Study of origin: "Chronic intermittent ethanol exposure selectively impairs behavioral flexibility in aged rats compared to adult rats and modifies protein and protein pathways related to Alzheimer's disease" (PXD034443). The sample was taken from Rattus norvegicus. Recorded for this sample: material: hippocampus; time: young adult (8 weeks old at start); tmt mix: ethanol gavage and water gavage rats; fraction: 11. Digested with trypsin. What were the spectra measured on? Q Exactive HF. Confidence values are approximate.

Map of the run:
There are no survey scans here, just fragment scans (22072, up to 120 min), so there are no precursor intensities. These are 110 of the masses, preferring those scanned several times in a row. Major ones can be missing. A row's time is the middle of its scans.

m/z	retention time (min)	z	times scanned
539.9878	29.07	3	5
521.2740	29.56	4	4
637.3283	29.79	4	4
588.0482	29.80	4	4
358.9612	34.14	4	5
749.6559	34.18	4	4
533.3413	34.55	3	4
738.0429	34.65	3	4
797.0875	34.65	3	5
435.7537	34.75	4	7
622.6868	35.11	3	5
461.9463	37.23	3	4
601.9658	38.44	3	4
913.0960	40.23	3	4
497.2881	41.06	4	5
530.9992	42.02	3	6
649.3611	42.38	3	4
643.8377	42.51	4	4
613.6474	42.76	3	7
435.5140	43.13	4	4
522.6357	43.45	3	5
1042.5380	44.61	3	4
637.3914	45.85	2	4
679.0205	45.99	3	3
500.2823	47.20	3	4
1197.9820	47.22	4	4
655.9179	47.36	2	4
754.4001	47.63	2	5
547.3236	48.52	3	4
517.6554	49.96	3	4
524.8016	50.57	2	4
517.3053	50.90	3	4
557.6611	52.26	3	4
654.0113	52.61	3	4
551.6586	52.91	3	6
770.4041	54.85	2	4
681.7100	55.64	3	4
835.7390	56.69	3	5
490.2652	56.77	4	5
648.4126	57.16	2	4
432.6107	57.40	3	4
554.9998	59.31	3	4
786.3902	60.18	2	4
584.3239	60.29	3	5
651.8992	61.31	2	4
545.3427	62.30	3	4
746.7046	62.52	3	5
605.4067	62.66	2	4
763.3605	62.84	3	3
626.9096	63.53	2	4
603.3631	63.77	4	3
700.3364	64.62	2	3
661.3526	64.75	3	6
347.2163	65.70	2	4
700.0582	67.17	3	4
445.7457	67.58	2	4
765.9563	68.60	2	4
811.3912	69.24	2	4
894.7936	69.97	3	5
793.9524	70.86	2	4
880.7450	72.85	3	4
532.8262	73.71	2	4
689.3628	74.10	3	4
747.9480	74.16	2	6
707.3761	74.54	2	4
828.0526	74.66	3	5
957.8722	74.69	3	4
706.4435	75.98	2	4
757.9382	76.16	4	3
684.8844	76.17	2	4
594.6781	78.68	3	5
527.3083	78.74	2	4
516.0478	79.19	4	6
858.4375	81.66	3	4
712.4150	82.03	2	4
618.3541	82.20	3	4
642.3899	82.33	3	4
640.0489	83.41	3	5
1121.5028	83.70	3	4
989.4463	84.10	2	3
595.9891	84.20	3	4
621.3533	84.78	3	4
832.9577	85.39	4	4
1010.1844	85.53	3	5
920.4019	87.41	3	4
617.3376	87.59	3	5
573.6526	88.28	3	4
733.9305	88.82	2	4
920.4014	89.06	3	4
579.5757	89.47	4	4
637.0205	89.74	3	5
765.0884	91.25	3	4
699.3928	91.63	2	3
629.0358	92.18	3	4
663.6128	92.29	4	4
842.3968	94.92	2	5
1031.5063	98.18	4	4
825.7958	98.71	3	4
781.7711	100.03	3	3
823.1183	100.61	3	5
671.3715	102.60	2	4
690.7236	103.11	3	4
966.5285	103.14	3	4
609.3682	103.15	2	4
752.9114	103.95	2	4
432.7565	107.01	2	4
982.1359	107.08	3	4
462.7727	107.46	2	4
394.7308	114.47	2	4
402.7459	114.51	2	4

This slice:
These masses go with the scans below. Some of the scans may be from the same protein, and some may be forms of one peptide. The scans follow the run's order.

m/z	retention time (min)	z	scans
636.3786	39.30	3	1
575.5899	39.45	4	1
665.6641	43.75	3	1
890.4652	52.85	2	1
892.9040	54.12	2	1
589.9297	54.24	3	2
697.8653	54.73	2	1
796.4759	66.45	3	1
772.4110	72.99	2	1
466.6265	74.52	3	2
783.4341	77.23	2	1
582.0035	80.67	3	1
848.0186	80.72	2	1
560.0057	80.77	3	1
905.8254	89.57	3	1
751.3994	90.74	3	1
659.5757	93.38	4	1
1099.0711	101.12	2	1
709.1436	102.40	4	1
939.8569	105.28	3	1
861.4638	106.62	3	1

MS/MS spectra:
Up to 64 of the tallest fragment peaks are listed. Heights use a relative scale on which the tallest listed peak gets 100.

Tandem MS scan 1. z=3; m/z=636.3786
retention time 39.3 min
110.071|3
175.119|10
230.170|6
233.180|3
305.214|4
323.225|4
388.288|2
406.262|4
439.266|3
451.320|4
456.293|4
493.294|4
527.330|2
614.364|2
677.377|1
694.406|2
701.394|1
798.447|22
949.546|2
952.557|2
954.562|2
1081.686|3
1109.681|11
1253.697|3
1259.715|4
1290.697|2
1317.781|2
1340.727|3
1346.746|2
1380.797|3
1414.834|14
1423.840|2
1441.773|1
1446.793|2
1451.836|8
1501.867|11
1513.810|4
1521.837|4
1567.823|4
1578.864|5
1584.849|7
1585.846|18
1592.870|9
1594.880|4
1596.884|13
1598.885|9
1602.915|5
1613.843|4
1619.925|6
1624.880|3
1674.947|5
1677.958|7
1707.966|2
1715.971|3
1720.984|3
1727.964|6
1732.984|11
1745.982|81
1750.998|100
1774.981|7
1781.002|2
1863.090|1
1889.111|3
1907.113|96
Assignment: (tmtpro)-TSPSK(tmtpro)PSSAPALR
Estimated confidence: 99%
Peaks accounted for:
parent	1907.113
y8	798.447
y11	1414.834
b5	1109.681
y12	1501.867
y1	175.119
b9	1451.836
b11	1619.925
b1	406.262
b2	493.294
y4	456.293
tag ion	305.214
b8	1380.797
y4-NH3	439.266
b12-NH3	1715.971
a5	1081.686
a9	1423.840
y6	614.364
y5	527.330
y10	1317.781
y7	701.394
b4	677.377

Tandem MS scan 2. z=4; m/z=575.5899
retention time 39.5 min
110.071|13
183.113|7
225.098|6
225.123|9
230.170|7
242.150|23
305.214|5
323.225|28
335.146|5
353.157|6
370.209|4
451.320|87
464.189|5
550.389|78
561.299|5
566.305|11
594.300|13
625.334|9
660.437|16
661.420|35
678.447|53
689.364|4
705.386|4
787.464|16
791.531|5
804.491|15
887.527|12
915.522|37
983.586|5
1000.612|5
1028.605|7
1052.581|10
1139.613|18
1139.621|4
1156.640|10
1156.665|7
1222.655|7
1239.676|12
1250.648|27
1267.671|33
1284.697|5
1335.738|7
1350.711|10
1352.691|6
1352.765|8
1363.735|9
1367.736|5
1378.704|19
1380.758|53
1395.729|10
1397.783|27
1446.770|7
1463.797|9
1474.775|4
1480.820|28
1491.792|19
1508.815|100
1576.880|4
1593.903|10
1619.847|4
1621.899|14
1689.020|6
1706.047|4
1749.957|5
Assignment: (tmtpro)-LQQSHPLSANQIQVK(tmtpro)
Estimated confidence: 90%
Peaks accounted for:
b11	1508.815
y1	451.320
y2	550.389
b10	1380.758
y3	678.447
y3-NH3	661.420
a11	1480.820
internal QI	242.150
b11-NH3	1491.792
y3-H2O	660.437
b12	1621.899
Imm-H	110.071
a12	1593.903
b10-NH3	1363.735
a10	1352.765
internal QSH	353.157
internal SH	225.098
tag ion	305.214
b13	1749.957
internal QSH-H2O	335.146
y4	791.531
internal QIQ	370.209

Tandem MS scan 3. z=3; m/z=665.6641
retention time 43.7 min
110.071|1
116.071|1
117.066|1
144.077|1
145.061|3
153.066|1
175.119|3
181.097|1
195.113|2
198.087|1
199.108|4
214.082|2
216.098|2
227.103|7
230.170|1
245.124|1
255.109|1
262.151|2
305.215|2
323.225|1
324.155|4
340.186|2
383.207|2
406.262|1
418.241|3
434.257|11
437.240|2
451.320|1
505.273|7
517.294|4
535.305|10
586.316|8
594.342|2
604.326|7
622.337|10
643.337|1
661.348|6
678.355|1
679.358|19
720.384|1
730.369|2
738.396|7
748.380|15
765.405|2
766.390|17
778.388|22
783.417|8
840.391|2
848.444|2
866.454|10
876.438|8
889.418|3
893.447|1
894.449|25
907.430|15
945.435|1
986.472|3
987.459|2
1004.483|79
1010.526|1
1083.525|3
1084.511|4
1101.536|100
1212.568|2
Assignment: (tmtpro)-ETSGSQPPELC(cam)SGVSR
Estimated confidence: 99%
Peaks accounted for:
y10	1101.536
y9	1004.483
b6	894.449
y7	778.388
b4	679.358
b5	766.390
b5-H2O	748.380
y8	907.430
b1	434.257
b3	622.337
a6	866.454
b2	535.305
b6-H2O	876.438
a5	738.396
internal PE	227.103
y5	505.273
b3-H2O	604.326
b4-H2O	661.348
internal PPE	324.155
y10-NH3	1084.511
b2-H2O	517.294
internal PE-CO	199.108
y8-H2O	889.418
y9-H2O	986.472
y1	175.119
y4	418.241
y10-H2O	1083.525
internal SG	145.061
internal PEL	340.186
y9-NH3	987.459
internal PP	195.113
y11-NH3	1212.568
tag ion	305.215
internal SQ	216.098
y2	262.151
internal PPEL	437.240
a3	594.342
internal SQ-H2O	198.087
y2-NH3	245.124
a1	406.262
internal SG-CO	117.066

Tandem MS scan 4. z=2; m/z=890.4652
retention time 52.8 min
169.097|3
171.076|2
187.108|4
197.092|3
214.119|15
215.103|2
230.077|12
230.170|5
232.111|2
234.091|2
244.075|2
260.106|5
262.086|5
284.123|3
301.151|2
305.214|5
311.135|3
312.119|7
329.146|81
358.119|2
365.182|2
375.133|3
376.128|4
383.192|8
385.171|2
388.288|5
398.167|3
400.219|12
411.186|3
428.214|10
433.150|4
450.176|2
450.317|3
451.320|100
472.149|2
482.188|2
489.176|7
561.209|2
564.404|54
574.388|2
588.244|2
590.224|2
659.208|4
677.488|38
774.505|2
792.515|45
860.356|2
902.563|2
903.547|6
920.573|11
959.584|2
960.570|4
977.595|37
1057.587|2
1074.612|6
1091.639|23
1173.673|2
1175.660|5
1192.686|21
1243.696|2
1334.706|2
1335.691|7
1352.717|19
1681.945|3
Assignment: VNDVC(cam)TNGQDLIK(tmtpro)
Estimated confidence: 99%
Peaks accounted for:
y1	451.320
b3	329.146
y2	564.404
y4	792.515
y3	677.488
y6	977.595
y7	1091.639
y8	1192.686
y9	1352.717
b2	214.119
a4	400.219
internal ND	230.077
y5	920.573
b4	428.214
b3-NH3	312.119
internal NDVC(cam)	489.176
y9-NH3	1335.691
y7-NH3	1074.612
y5-NH3	903.547
y8-NH3	1175.660
tag ion	305.214
internal C(cam)T	262.086
internal VC(cam)	260.106
internal C(cam)TN	376.128
internal DV-CO	187.108
internal C(cam)TNG	433.150
y6-NH3	960.570
b3-H2O	311.135
b4-NH3	411.186
b2-NH3	197.092
internal DVC(cam)	375.133
b5	588.244
internal DV	215.103
a3	301.151
y9-H2O	1334.706
internal C(cam)T-H2O	244.075
internal C(cam)T-CO	234.091
internal C(cam)TN-H2O	358.119
b8	860.356
y5-H2O	902.563
internal VC(cam)-CO	232.111
y6-H2O	959.584
y4-H2O	774.505

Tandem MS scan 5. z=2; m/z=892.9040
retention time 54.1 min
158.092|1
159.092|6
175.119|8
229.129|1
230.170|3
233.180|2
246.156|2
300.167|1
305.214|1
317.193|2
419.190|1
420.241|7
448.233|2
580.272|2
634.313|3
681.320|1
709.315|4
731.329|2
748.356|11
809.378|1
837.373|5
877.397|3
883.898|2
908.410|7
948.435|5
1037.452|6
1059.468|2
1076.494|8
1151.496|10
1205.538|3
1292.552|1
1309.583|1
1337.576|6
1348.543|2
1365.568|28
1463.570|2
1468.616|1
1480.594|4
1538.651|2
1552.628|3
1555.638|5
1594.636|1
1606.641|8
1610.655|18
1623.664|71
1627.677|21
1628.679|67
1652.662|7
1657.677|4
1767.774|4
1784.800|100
Assignment: (tmtpro)-DC(cam)EQAENWMAAR
Estimated confidence: 99%
Peaks accounted for:
parent	1784.800
y11	1365.568
y6	748.356
b7	1151.496
y9	1076.494
y1	175.119
b1	420.241
b5	908.410
b8	1337.576
b6	1037.452
Imm-W	159.092
b4	837.373
y8	948.435
b3	709.315
y10	1205.538
y5	634.313
y7	877.397
parent-H2O^2+	883.898
y6-NH3	731.329
y4	448.233
y3	317.193
b2	580.272
y11-NH3	1348.543
y9-NH3	1059.468
y2	246.156
y1-NH3	158.092
a3	681.320
tag ion	305.214
a8	1309.583
b9	1468.616
y2-NH3	229.129
y3-NH3	300.167
a4	809.378

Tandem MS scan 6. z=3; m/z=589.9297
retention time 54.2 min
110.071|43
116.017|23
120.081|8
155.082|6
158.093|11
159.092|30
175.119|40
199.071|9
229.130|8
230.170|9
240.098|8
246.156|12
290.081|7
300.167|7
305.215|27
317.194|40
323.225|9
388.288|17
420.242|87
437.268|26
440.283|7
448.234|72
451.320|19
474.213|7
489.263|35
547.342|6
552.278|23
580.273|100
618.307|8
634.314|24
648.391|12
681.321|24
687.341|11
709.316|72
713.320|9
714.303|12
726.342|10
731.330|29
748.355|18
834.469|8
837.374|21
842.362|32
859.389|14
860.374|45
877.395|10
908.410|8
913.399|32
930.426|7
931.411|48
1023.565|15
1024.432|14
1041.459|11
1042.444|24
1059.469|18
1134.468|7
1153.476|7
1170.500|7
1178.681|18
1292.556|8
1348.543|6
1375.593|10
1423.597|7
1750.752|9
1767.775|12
Compared with scan 5, this peptide measures about 17.03 Da lighter. Shared peaks include scan 5's b3, b4, b5, y1, y2, y3, y4 and y5. Moved by the same mass: scan 5's b7 to 1134.468, y6 to 731.330, y7 to 860.374, y8 to 931.411, y9 to 1059.469.
Assignment: (tmtpro)-DC(cam)EQAEN(-nh3)WMAAR
Estimated confidence: 75%
Peaks accounted for:
b2	580.273
b1	420.242
y4	448.234
b3	709.316
y8	931.411
y7	860.374
y3	317.194
y1	175.119
y7-H2O	842.362
y8-H2O	913.399
Imm-W	159.092
y6	731.330
tag ion	305.215
a3	681.321
y5	634.314
y9-NH3	1042.444
a2	552.278
b4	837.374
y9	1059.469
y2	246.156
y6-NH3	714.303
parent	1767.775
y9-H2O	1041.459
y1-NH3	158.093
y2-NH3	229.130
b5	908.410
b7	1134.468
y10-H2O	1170.500
y3-NH3	300.167
internal C(cam)E	290.081
y11	1348.543

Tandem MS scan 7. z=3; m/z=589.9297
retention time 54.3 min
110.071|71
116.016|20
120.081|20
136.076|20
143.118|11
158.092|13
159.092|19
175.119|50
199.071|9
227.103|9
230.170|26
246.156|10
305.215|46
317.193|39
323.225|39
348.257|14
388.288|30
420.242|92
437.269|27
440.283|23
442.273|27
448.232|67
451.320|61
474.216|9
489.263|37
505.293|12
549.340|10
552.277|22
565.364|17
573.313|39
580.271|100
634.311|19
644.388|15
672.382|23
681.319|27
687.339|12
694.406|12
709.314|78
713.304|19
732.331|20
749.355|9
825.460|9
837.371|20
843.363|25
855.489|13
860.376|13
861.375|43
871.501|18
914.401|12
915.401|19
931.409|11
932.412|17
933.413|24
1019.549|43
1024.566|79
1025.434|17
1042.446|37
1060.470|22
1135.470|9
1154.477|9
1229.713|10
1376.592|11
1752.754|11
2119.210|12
Compared with scan 5, this peptide measures about 17.03 Da lighter. Shared peaks include that scan's b2, b3, b4, y1, y2, y3, y4 and y5. Shifted by that mass: scan 5's y7 to 860.376, y8 to 931.409.
Assignment: (tmtpro)-DC(cam)EQAEN(-nh3)WMAAR
Estimated confidence: 70%
Peaks accounted for:
b2	580.271
b1	420.242
b3	709.314
y4	448.232
y1	175.119
tag ion	305.215
y3	317.193
y9-NH3	1042.446
a3	681.319
a2	552.277
b4	837.371
y5	634.311
Imm-W	159.092
y1-NH3	158.092
y7	860.376
y8	931.409
y2	246.156

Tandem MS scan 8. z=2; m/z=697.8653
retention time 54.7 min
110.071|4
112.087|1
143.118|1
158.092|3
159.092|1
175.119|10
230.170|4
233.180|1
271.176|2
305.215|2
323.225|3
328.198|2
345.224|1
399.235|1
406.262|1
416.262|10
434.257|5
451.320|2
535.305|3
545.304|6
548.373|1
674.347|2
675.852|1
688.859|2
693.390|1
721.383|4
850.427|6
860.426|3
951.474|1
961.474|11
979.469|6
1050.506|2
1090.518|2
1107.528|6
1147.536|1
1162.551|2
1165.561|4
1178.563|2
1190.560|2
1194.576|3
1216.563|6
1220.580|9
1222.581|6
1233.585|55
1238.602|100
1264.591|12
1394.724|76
Assignment: (tmtpro)-ETWEEAGLR
Estimated confidence: 99%
Peaks accounted for:
parent	1394.724
y8	961.474
y1	175.119
y4	416.262
b4	850.427
y5	545.304
b5	979.469
b7	1107.528
b1	434.257
b3	721.383
y7	860.426
b2	535.305
y1-NH3	158.092
b6	1050.506
tag ion	305.215
parent-H2O^2+	688.859
y3-NH3	328.198
y6	674.347
y2-NH3	271.176
y3	345.224
y4-NH3	399.235
a3	693.390
a5	951.474
Imm-R-NH3	112.087
a1	406.262
Imm-W	159.092

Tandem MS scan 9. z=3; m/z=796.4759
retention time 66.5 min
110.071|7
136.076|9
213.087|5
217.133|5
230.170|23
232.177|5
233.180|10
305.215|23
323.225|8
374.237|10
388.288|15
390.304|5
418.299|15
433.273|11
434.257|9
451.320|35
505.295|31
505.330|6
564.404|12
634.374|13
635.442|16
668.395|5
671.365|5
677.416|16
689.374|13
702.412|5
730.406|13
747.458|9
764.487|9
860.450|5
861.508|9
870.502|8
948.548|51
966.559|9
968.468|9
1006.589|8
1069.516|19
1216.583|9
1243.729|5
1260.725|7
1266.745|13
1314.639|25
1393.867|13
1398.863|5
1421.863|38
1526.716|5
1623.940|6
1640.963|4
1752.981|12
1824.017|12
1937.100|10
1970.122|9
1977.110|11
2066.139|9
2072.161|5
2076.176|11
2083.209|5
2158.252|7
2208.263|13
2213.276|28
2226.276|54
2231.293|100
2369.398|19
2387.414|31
Assignment: (tmtpro)-LSELNQK(tmtpro)W(ox)EALK(tmtpro)
Estimated confidence: 90%
Peaks accounted for:
y5-H2O	948.548
b7	1421.863
y1	451.320
parent	2387.414
tag ion	305.215
y3	635.442
b1	418.299
a7	1393.867
b3	634.374
b9	1752.981
y2	564.404
b10	1824.017
y4-NH3^2+	374.237
b11	1937.100
b5	861.508
b4	747.458
y5	966.559
y4	764.487
y11	1970.122
b8	1623.940
b2	505.330
y6	1398.863
a1	390.304
y8	1640.963

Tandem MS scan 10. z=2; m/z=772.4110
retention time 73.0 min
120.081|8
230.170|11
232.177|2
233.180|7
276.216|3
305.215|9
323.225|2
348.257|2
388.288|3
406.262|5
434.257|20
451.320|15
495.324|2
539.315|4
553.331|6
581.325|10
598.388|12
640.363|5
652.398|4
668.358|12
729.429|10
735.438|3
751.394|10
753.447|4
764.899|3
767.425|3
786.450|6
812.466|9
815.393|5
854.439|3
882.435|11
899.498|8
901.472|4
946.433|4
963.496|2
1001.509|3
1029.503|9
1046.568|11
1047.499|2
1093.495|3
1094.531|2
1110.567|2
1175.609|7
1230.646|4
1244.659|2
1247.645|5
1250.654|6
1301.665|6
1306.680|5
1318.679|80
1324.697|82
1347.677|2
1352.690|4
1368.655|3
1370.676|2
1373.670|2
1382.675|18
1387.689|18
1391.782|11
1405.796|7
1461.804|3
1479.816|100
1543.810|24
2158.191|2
Assignment: (tmtpro)-EFSM(ox)MFK(tmtpro)
Estimated confidence: 99%
Peaks accounted for:
parent	1543.810
b1	434.257
y1	451.320
y2	598.388
b3	668.358
y6-CH4SO	1046.568
b5-CH4SO	882.435
y3	729.429
b2	581.325
b4-CH4SO	751.394
b6-CH4SO	1029.503
tag ion	305.215
y4-CH4SO	812.466
y5-CH4SO	899.498
Imm-F	120.081
a2	553.331
b4	815.393
a1	406.262
a3	640.363
b5	946.433
b6	1093.495
y6	1110.567
y5	963.496

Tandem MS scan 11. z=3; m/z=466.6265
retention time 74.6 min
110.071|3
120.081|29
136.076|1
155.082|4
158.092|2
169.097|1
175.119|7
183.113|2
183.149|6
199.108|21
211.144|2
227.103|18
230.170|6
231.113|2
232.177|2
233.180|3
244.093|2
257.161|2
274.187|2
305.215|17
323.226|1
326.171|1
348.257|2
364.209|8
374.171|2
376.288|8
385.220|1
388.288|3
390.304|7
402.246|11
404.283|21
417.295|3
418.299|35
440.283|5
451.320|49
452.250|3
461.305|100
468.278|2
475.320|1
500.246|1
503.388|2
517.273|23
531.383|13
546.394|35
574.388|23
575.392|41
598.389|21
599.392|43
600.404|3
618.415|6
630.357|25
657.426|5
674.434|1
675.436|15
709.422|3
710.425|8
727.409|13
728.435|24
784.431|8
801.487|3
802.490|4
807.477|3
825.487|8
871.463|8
Assignment: (tmtpro)-VGIPEFK(tmtpro)
Estimated confidence: 98%
Peaks accounted for:
b2	461.305
y1	451.320
a3	546.394
Imm-F	120.081
b3	574.388
b1	404.283
y2	598.389
tag ion	305.215
a1	376.288
y3-H2O	709.422
internal PEF	374.171

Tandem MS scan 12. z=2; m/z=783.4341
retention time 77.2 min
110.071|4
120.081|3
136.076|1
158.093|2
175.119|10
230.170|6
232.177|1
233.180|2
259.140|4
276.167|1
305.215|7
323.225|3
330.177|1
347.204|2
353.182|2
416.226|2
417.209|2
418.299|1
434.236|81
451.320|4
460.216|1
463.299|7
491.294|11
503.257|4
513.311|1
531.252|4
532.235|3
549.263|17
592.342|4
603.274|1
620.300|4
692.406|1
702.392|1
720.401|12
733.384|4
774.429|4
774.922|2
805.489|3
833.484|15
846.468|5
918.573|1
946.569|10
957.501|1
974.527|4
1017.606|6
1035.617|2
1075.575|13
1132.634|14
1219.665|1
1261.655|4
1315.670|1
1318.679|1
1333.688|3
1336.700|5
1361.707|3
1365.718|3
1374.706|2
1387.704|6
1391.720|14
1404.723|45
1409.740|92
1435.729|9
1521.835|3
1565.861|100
Assignment: (tmtpro)-WTQLLAN(deam)SATR
Estimated confidence: 99%
Peaks accounted for:
parent	1565.861
y4	434.236
y5	549.263
b4	833.484
b7	1132.634
y10	1075.575
b3	720.401
b1	491.294
b5	946.569
y1	175.119
a1	463.299
tag ion	305.215
b6	1017.606
y8	846.468
parent-H2O^2+	774.429
b2	592.342
y9	974.527
y2-NH3	259.140
y6	620.300
y7	733.384
y5-H2O	531.252
y5-NH3	532.235
a4	805.489
y1-NH3	158.093
y4-H2O	416.226
parent-NH3^2+	774.922
y4-NH3	417.209
y3	347.204
a3	692.406
y6-NH3	603.274
y3-NH3	330.177
y9-NH3	957.501
y2	276.167
a5	918.573
b3-H2O	702.392
b8	1219.665

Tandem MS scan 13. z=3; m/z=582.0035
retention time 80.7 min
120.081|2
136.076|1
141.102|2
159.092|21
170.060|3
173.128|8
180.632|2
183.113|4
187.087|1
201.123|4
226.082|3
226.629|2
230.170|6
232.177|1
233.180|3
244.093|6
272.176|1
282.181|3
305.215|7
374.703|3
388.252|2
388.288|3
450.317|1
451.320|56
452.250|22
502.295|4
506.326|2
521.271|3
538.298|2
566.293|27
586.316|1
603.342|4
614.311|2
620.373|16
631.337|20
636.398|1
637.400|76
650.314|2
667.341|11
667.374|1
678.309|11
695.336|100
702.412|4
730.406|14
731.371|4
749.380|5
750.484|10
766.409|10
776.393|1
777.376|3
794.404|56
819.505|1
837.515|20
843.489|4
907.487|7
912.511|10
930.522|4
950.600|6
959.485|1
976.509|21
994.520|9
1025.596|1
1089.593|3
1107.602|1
Assignment: (tmtpro)-M(ox)NEVISLWK(tmtpro)
Estimated confidence: 99%
Peaks accounted for:
b3	695.336
y2	637.400
y1	451.320
b4	794.404
b2	566.293
b1	452.250
Imm-W	159.092
b6-H2O	976.509
y4	837.515
b3-CH4SO	631.337
y2-NH3	620.373
b4-CH4SO	730.406
a3	667.341
b3-NH3	678.309
y3	750.484
a4	766.409
b6	994.520
internal IS-CO	173.128
tag ion	305.215
b5	907.487
y5	950.600
internal NE	244.093
b2-CH4SO	502.295
b5-CH4SO	843.489
b6-CH4SO	930.522
internal IS-H2O	183.113
internal IS	201.123
internal NE-H2O	226.082
b7-H2O	1089.593
b4-NH3	777.376
a2	538.298
b7	1107.602
y4-H2O	819.505
b4-H2O	776.393

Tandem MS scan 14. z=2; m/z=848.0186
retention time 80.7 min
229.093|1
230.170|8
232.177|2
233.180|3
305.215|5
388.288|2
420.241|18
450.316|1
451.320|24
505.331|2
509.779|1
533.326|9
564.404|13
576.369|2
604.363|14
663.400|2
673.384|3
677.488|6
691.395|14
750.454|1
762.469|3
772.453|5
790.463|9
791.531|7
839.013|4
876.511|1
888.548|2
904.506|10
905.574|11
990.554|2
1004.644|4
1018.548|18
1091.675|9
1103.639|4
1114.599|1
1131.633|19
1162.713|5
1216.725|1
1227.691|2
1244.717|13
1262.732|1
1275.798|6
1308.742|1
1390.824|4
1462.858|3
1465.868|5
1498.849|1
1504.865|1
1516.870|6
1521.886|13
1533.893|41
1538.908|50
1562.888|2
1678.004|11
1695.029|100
Assignment: (tmtpro)-DLASVNNLLK(tmtpro)
Estimated confidence: 99%
Peaks accounted for:
parent	1695.029
y1	451.320
b8	1131.633
b7	1018.548
b1	420.241
b4	691.395
b3	604.363
b9	1244.717
y2	564.404
y5	905.574
b6	904.506
b5	790.463
b2	533.326
y7	1091.675
y4	791.531
y9	1275.798
y3	677.488
b5-H2O	772.453
y8	1162.713
tag ion	305.215
y6	1004.644
parent-H2O^2+	839.013
a8	1103.639
b4-H2O	673.384
a5	762.469
a7	990.554
y5-NH3	888.548
a2	505.331
a3	576.369
b9-NH3	1227.691
a4	663.400
a9	1216.725
b8-NH3	1114.599
internal NN	229.093
a6	876.511

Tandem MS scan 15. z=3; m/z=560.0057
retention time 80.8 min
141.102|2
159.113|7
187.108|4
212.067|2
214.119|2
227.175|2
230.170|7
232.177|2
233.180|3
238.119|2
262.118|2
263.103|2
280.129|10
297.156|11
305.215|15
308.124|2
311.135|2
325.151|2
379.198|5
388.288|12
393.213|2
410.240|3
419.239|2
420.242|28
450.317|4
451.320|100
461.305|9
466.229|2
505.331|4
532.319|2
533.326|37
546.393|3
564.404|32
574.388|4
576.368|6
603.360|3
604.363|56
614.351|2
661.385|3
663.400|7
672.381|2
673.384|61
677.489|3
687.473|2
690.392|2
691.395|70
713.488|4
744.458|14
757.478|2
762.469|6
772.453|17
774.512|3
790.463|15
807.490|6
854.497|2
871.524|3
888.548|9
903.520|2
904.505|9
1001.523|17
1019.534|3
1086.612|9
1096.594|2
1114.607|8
Against scan 14, the neutral mass is about 17.03 Da lighter. Shared peaks include that scan's b2, b3, b4, b5, b6, y1, y2 and y3. Shifted by that mass: that scan's b7 to 1001.523, b8 to 1114.607, y4 to 774.512, y5 to 888.548.
Assignment: (tmtpro)-DLASVNN(-nh3)LLK(tmtpro)
Estimated confidence: 90%
Peaks accounted for:
y1	451.320
b4	691.395
b4-H2O	673.384
b3	604.363
b2	533.326
y2	564.404
b1	420.242
b7	1001.523
b5-H2O	772.453
b5	790.463
tag ion	305.215
y5	888.548
b6	904.505
a8	1086.612
b8	1114.607
a4	663.400
internal SV-CO	159.113
a3	576.368
a5	762.469
a2	505.331
internal SV	187.108
y2-H2O	546.393
y4	774.512
y3	677.489
y5-NH3	871.524
internal NN(-nh3)	212.067
y4-NH3	757.478
internal NN(-nh3)L	325.151
internal VN	214.119
internal VNN(-nh3)	311.135
b8-H2O	1096.594
internal LL	227.175

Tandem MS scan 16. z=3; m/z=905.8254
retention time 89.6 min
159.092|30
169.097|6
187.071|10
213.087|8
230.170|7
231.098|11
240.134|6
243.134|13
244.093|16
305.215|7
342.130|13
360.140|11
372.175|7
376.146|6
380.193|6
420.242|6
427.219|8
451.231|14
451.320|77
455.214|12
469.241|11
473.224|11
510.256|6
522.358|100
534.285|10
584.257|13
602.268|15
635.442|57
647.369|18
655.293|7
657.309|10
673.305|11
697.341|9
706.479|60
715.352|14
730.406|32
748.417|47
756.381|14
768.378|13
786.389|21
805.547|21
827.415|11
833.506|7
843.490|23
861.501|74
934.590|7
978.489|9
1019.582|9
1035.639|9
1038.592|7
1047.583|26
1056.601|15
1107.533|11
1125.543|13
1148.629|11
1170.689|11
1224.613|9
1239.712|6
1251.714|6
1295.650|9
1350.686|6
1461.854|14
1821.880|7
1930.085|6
Assignment: ETELELAPAAGTAPLSETEVALAK(tmtpro)
Estimated confidence: 99%
Peaks accounted for:
y2	522.358
y1	451.320
y4	706.479
y3	635.442
y5	805.547
b7	786.389
b5	602.268
y11	1461.854
b6	715.352
b3-H2O	342.130
b7-H2O	768.378
b5-H2O	584.257
internal EL	243.134
b4-H2O	455.214
b3	360.140
internal PAAGTA	469.241
b4	473.224
b2	231.098
internal PLSETE	657.309
b6-H2O	697.341
y7	1035.639
internal PLSE	427.219
b2-H2O	213.087
y6	934.590
internal ELE	372.175
tag ion	305.215
internal AP	169.097
internal APA	240.134
y9	1251.714
y17	1930.085

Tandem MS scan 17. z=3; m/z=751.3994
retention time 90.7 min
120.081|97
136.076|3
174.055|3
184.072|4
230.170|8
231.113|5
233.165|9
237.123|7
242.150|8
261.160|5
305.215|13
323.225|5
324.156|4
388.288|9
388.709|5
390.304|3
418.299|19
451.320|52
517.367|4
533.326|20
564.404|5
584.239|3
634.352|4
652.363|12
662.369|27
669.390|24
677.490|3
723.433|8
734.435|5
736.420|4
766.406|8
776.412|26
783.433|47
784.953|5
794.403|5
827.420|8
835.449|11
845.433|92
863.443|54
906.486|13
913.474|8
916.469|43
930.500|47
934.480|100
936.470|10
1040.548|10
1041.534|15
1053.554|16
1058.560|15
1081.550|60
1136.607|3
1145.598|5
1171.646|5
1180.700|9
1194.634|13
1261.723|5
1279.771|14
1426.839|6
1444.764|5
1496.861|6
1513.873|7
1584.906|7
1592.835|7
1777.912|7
Assignment: (tmtpro)-LDENSAFLQFNW(diox)K(tmtpro)
Estimated confidence: 90%
Peaks accounted for:
b6	934.480
Imm-F	120.081
b5-H2O	845.433
b7	1081.550
b5	863.443
y1	451.320
y4	930.500
y3	783.433
b6-H2O	916.469
b3	662.369
b4	776.412
y2	669.390
b2	533.326
b1	418.299
a7	1053.554
y5	1058.560
y5-NH3	1041.534
a6	906.486
b8	1194.634
tag ion	305.215
y2-NH3	652.363
a5	835.449
internal FL-CO	233.165
internal LQ	242.150
y4-NH3	913.474
y3-NH3	766.406
internal FL	261.160
y6	1171.646
a1	390.304

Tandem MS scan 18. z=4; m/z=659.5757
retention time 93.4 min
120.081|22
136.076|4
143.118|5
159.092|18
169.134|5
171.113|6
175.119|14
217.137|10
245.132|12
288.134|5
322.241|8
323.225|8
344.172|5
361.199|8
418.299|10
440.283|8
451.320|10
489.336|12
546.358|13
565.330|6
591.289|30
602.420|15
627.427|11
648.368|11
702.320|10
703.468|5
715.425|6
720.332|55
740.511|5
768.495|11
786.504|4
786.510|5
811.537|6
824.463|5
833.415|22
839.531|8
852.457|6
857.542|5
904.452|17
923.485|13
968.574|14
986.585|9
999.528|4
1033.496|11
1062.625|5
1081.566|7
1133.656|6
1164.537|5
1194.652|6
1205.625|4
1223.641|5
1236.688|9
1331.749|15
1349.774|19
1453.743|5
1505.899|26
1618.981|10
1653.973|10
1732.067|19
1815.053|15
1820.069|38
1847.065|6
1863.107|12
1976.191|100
Assignment: (tmtpro)-VASNPYTWFTMEALEETWR
Estimated confidence: 99%
Peaks accounted for:
y5	720.332
y4	591.289
Imm-F	120.081
y6	833.415
Imm-W	159.092
y7	904.452
y1	175.119
y8	1033.496
y5-H2O	702.320
y2	361.199
b10-H2O	1453.743
y9	1164.537
y2-NH3	344.172
b8	1223.641
b8-H2O	1205.625
Imm-Y	136.076

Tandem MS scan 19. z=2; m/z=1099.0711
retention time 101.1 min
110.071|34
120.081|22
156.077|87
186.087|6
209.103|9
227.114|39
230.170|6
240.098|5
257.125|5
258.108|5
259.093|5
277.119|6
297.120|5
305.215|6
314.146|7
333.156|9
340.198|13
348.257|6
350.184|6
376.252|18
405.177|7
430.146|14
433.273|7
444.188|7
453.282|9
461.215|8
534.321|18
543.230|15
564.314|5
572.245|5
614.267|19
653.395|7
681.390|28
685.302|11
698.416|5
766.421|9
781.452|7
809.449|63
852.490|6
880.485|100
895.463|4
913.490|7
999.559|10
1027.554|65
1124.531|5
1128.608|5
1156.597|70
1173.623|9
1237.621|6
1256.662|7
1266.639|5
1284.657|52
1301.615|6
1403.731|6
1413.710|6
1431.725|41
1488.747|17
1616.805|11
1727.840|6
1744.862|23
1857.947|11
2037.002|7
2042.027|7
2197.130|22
Assignment: (tmtpro)-AGTFQAFEQFGQQLLAH
Estimated confidence: 99%
Peaks accounted for:
b6	880.485
y1	156.077
b8	1156.597
b7	1027.554
b5	809.449
b9	1284.657
b10	1431.725
y2	227.114
Imm-H	110.071
b4	681.390
b13	1744.862
Imm-F	120.081
parent	2197.130
b1	376.252
b3	534.321
b11	1488.747
y3	340.198
b12	1616.805
b14	1857.947
a7	999.559
internal QFG	333.156
y7	766.421
y4	453.282
y2-H2O	209.103
internal QFGQ	461.215
b2	433.273
y8	913.490
a5	781.452
internal GQQ	314.146
internal FEQ	405.177
a9	1256.662
a4	653.395
b10-H2O	1413.710
tag ion	305.215
internal FE	277.119
a1	348.257
b13-NH3	1727.840
internal GQ	186.087
a10	1403.731
a6	852.490
internal EQ	258.108
internal EQ-H2O	240.098
b9-H2O	1266.639
a8	1128.608
y5-NH3	564.314
internal QQ	257.125

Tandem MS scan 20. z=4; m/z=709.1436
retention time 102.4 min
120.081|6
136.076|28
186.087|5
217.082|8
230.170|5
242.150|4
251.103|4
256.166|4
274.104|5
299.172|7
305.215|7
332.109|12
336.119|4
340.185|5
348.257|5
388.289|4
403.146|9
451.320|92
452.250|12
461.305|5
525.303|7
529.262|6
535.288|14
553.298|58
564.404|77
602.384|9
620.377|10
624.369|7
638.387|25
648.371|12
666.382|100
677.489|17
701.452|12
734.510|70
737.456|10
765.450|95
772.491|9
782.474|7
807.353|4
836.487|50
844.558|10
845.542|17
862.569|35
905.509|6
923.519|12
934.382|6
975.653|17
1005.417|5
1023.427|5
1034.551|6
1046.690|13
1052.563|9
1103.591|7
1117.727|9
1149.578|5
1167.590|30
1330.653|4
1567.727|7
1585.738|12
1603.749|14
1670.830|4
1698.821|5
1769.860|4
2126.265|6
Assignment: (tmtpro)-M(ox)TLVASEDYGDTLAAIQGLLK(tmtpro)
Estimated confidence: 99%
Peaks accounted for:
b3	666.382
b4	765.450
y1	451.320
y2	564.404
y4	734.510
b2	553.298
b5	836.487
y5	862.569
b8	1167.590
Imm-Y	136.076
a3	638.387
y5-NH3	845.542
y6	975.653
y3	677.489
b12	1603.749
b2-H2O	535.288
y7	1046.690
internal SED	332.109
b6	923.519
b12-H2O	1585.738
b4-CH4SO	701.452
b1	452.250
b3-H2O	648.371
a4	737.456
internal ASED	403.146
y8	1117.727
b3-CH4SO	602.384
b5-CH4SO	772.491
b7	1052.563
internal SE	217.082
internal IQG	299.172
a2	525.303
b8-CH4SO	1103.591
tag ion	305.215
b6-H2O	905.509
b7-H2O	1034.551
internal GDT	274.104
b8-H2O	1149.578
b13-H2O	1698.821
internal QG	186.087
b9	1330.653
internal DYG	336.119
internal LAA	256.166
internal IQ	242.150
b14-H2O	1769.860

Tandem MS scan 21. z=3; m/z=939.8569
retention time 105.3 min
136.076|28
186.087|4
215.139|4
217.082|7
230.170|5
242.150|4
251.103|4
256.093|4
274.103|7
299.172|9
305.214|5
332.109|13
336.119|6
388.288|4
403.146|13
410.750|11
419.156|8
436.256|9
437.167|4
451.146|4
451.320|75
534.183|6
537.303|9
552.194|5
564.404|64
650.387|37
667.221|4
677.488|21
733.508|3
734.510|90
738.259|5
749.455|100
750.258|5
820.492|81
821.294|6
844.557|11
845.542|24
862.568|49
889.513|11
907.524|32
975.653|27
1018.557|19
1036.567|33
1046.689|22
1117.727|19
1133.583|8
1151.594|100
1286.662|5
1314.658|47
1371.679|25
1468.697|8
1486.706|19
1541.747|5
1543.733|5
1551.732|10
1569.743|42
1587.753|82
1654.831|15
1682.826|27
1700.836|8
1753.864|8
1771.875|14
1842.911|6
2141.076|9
Relative to scan 20, this peptide measures about 16.00 Da lighter. The peaks in common include that scan's y1, y2, y3, y4, y5, y6, y7 and y8. Shifted by that mass: scan 20's b1 to 436.256, b2 to 537.303, b3 to 650.387, b4 to 749.455, b5 to 820.492.
Assignment: (tmtpro)-MTLVASEDYGDTLAAIQGLLK(tmtpro)
Estimated confidence: 99%
Peaks accounted for:
b4	749.455
b8	1151.594
y4	734.510
b12	1587.753
b5	820.492
y1	451.320
y2	564.404
y5	862.568
b9	1314.658
b12-H2O	1569.743
b3	650.387
b7	1036.567
b6	907.524
Imm-Y	136.076
b13-H2O	1682.826
y6	975.653
b10	1371.679
y5-NH3	845.542
y7	1046.689
y3	677.488
b7-H2O	1018.557
y8	1117.727
b11	1486.706
b14	1771.875
internal ASED	403.146
internal SED	332.109
b6-H2O	889.513
b1	436.256
b2	537.303
internal IQG	299.172
b18	2141.076
b13	1700.836
b8-H2O	1133.583
b11-H2O	1468.697
b14-H2O	1753.864
internal SE	217.082
internal GDT	274.103
internal DYG	336.119
b15	1842.911
a9	1286.662
tag ion	305.214
internal DYGD	451.146
internal YGDT	437.167
internal IQ	242.150
internal TL	215.139
internal QG	186.087
internal GDT-H2O	256.093

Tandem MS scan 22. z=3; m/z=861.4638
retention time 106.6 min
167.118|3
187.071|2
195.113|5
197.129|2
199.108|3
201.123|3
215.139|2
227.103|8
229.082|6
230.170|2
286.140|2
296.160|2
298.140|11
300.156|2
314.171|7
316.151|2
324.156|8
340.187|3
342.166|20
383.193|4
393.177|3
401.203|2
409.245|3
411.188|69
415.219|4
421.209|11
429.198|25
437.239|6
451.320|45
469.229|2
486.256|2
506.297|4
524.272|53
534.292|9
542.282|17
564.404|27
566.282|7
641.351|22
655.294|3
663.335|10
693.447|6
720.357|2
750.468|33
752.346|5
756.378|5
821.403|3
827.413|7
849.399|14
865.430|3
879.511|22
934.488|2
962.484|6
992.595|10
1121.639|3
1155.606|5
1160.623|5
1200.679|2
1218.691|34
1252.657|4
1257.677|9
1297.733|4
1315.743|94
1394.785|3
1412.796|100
Assignment: (ac)-ADLSLVDALTEPPPEIEGEIK(tmtpro)
Estimated confidence: 99%
Peaks accounted for:
y10	1412.796
y9	1315.743
b4-H2O	411.188
b5-H2O	524.272
y1	451.320
y8	1218.691
y4	750.468
y2	564.404
b4	429.198
b6	641.351
y5	879.511
b3	342.166
b5	542.282
internal EPPP	421.209
internal DLS-H2O	298.140
internal PPPEIE	663.335
y6	992.595
internal PPPEI	534.292
b3-H2O	324.156
internal EP	227.103
a3	314.171
b8	827.413
internal PPEIE	566.282
y3	693.447
internal PPEI	437.239
b2	229.082
b7	756.378
internal PP	195.113
y9-H2O	1297.733
internal SLVD	415.219
y10-H2O	1394.785
internal LS	201.123
y7	1121.639
internal PEI	340.187
internal PEIEGE	655.294
internal EP-CO	199.108
internal PP-CO	167.118
internal DAL	300.156
y8-H2O	1200.679
internal LT-H2O	197.129
internal DLS	316.151
internal DA	187.071
internal PEIE	469.229
internal LT	215.139
a4	401.203
internal VDA	286.140

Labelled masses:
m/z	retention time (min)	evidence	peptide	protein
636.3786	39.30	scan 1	(tmtpro)-TSPSK(tmtpro)PSSAPALR	Map4
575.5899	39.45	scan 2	(tmtpro)-LQQSHPLSANQIQVK(tmtpro)	Sptan1
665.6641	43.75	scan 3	(tmtpro)-ETSGSQPPELC(cam)SGVSR	Map4
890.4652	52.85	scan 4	VNDVC(cam)TNGQDLIK(tmtpro)	Sptan1
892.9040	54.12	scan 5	(tmtpro)-DC(cam)EQAENWMAAR	Sptan1
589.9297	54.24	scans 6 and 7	(tmtpro)-DC(cam)EQAEN(-nh3)WMAAR (uncertain)	Sptan1, if the peptide is right
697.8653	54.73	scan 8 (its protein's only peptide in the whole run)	(tmtpro)-ETWEEAGLR	Nudt15 (rests on one peptide)
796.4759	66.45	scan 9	(tmtpro)-LSELNQK(tmtpro)W(ox)EALK(tmtpro)	Sptan1
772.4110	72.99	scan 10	(tmtpro)-EFSM(ox)MFK(tmtpro)	Sptan1
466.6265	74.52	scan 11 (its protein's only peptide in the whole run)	(tmtpro)-VGIPEFK(tmtpro)	Cpm (rests on one peptide)
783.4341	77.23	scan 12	(tmtpro)-WTQLLAN(deam)SATR	Sptan1
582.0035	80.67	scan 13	(tmtpro)-M(ox)NEVISLWK(tmtpro)	Sptan1
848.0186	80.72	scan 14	(tmtpro)-DLASVNNLLK(tmtpro)	Sptan1
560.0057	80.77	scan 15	(tmtpro)-DLASVNN(-nh3)LLK(tmtpro)	Sptan1
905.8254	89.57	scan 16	ETELELAPAAGTAPLSETEVALAK(tmtpro)	Map4
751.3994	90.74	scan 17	(tmtpro)-LDENSAFLQFNW(diox)K(tmtpro)	Sptan1
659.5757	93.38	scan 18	(tmtpro)-VASNPYTWFTMEALEETWR	Sptan1
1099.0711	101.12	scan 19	(tmtpro)-AGTFQAFEQFGQQLLAH	Sptan1
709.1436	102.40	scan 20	(tmtpro)-M(ox)TLVASEDYGDTLAAIQGLLK(tmtpro)	Sptan1
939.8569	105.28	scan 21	(tmtpro)-MTLVASEDYGDTLAAIQGLLK(tmtpro)	Sptan1
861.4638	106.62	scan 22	(ac)-ADLSLVDALTEPPPEIEGEIK(tmtpro)	Map4

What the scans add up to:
- Scans 1, 3, 16 and 22: 4 peptides of Microtubule-associated protein 4 (Map4, Q5M7W5). These scans cover residues 2-22, 376-399, 627-642 and 760-772 of its 1057 residues.
- Scans 2, 4, 5, 9, 10, 12, 13, 14, 15, 17, 18, 19, 20 and 21: 12 peptides of Spectrin alpha chain, non-erythrocytic 1 (Sptan1, P16086). These scans cover residues 321-335, 653-661, 865-876, 1392-1408, 1453-1464, 1689-1698, 1890-1910, 1926-1938, 1972-1984, 2065-2075, 2162-2180 and 2327-2333 of its 2472 residues. Scans 6 and 7 may belong here too.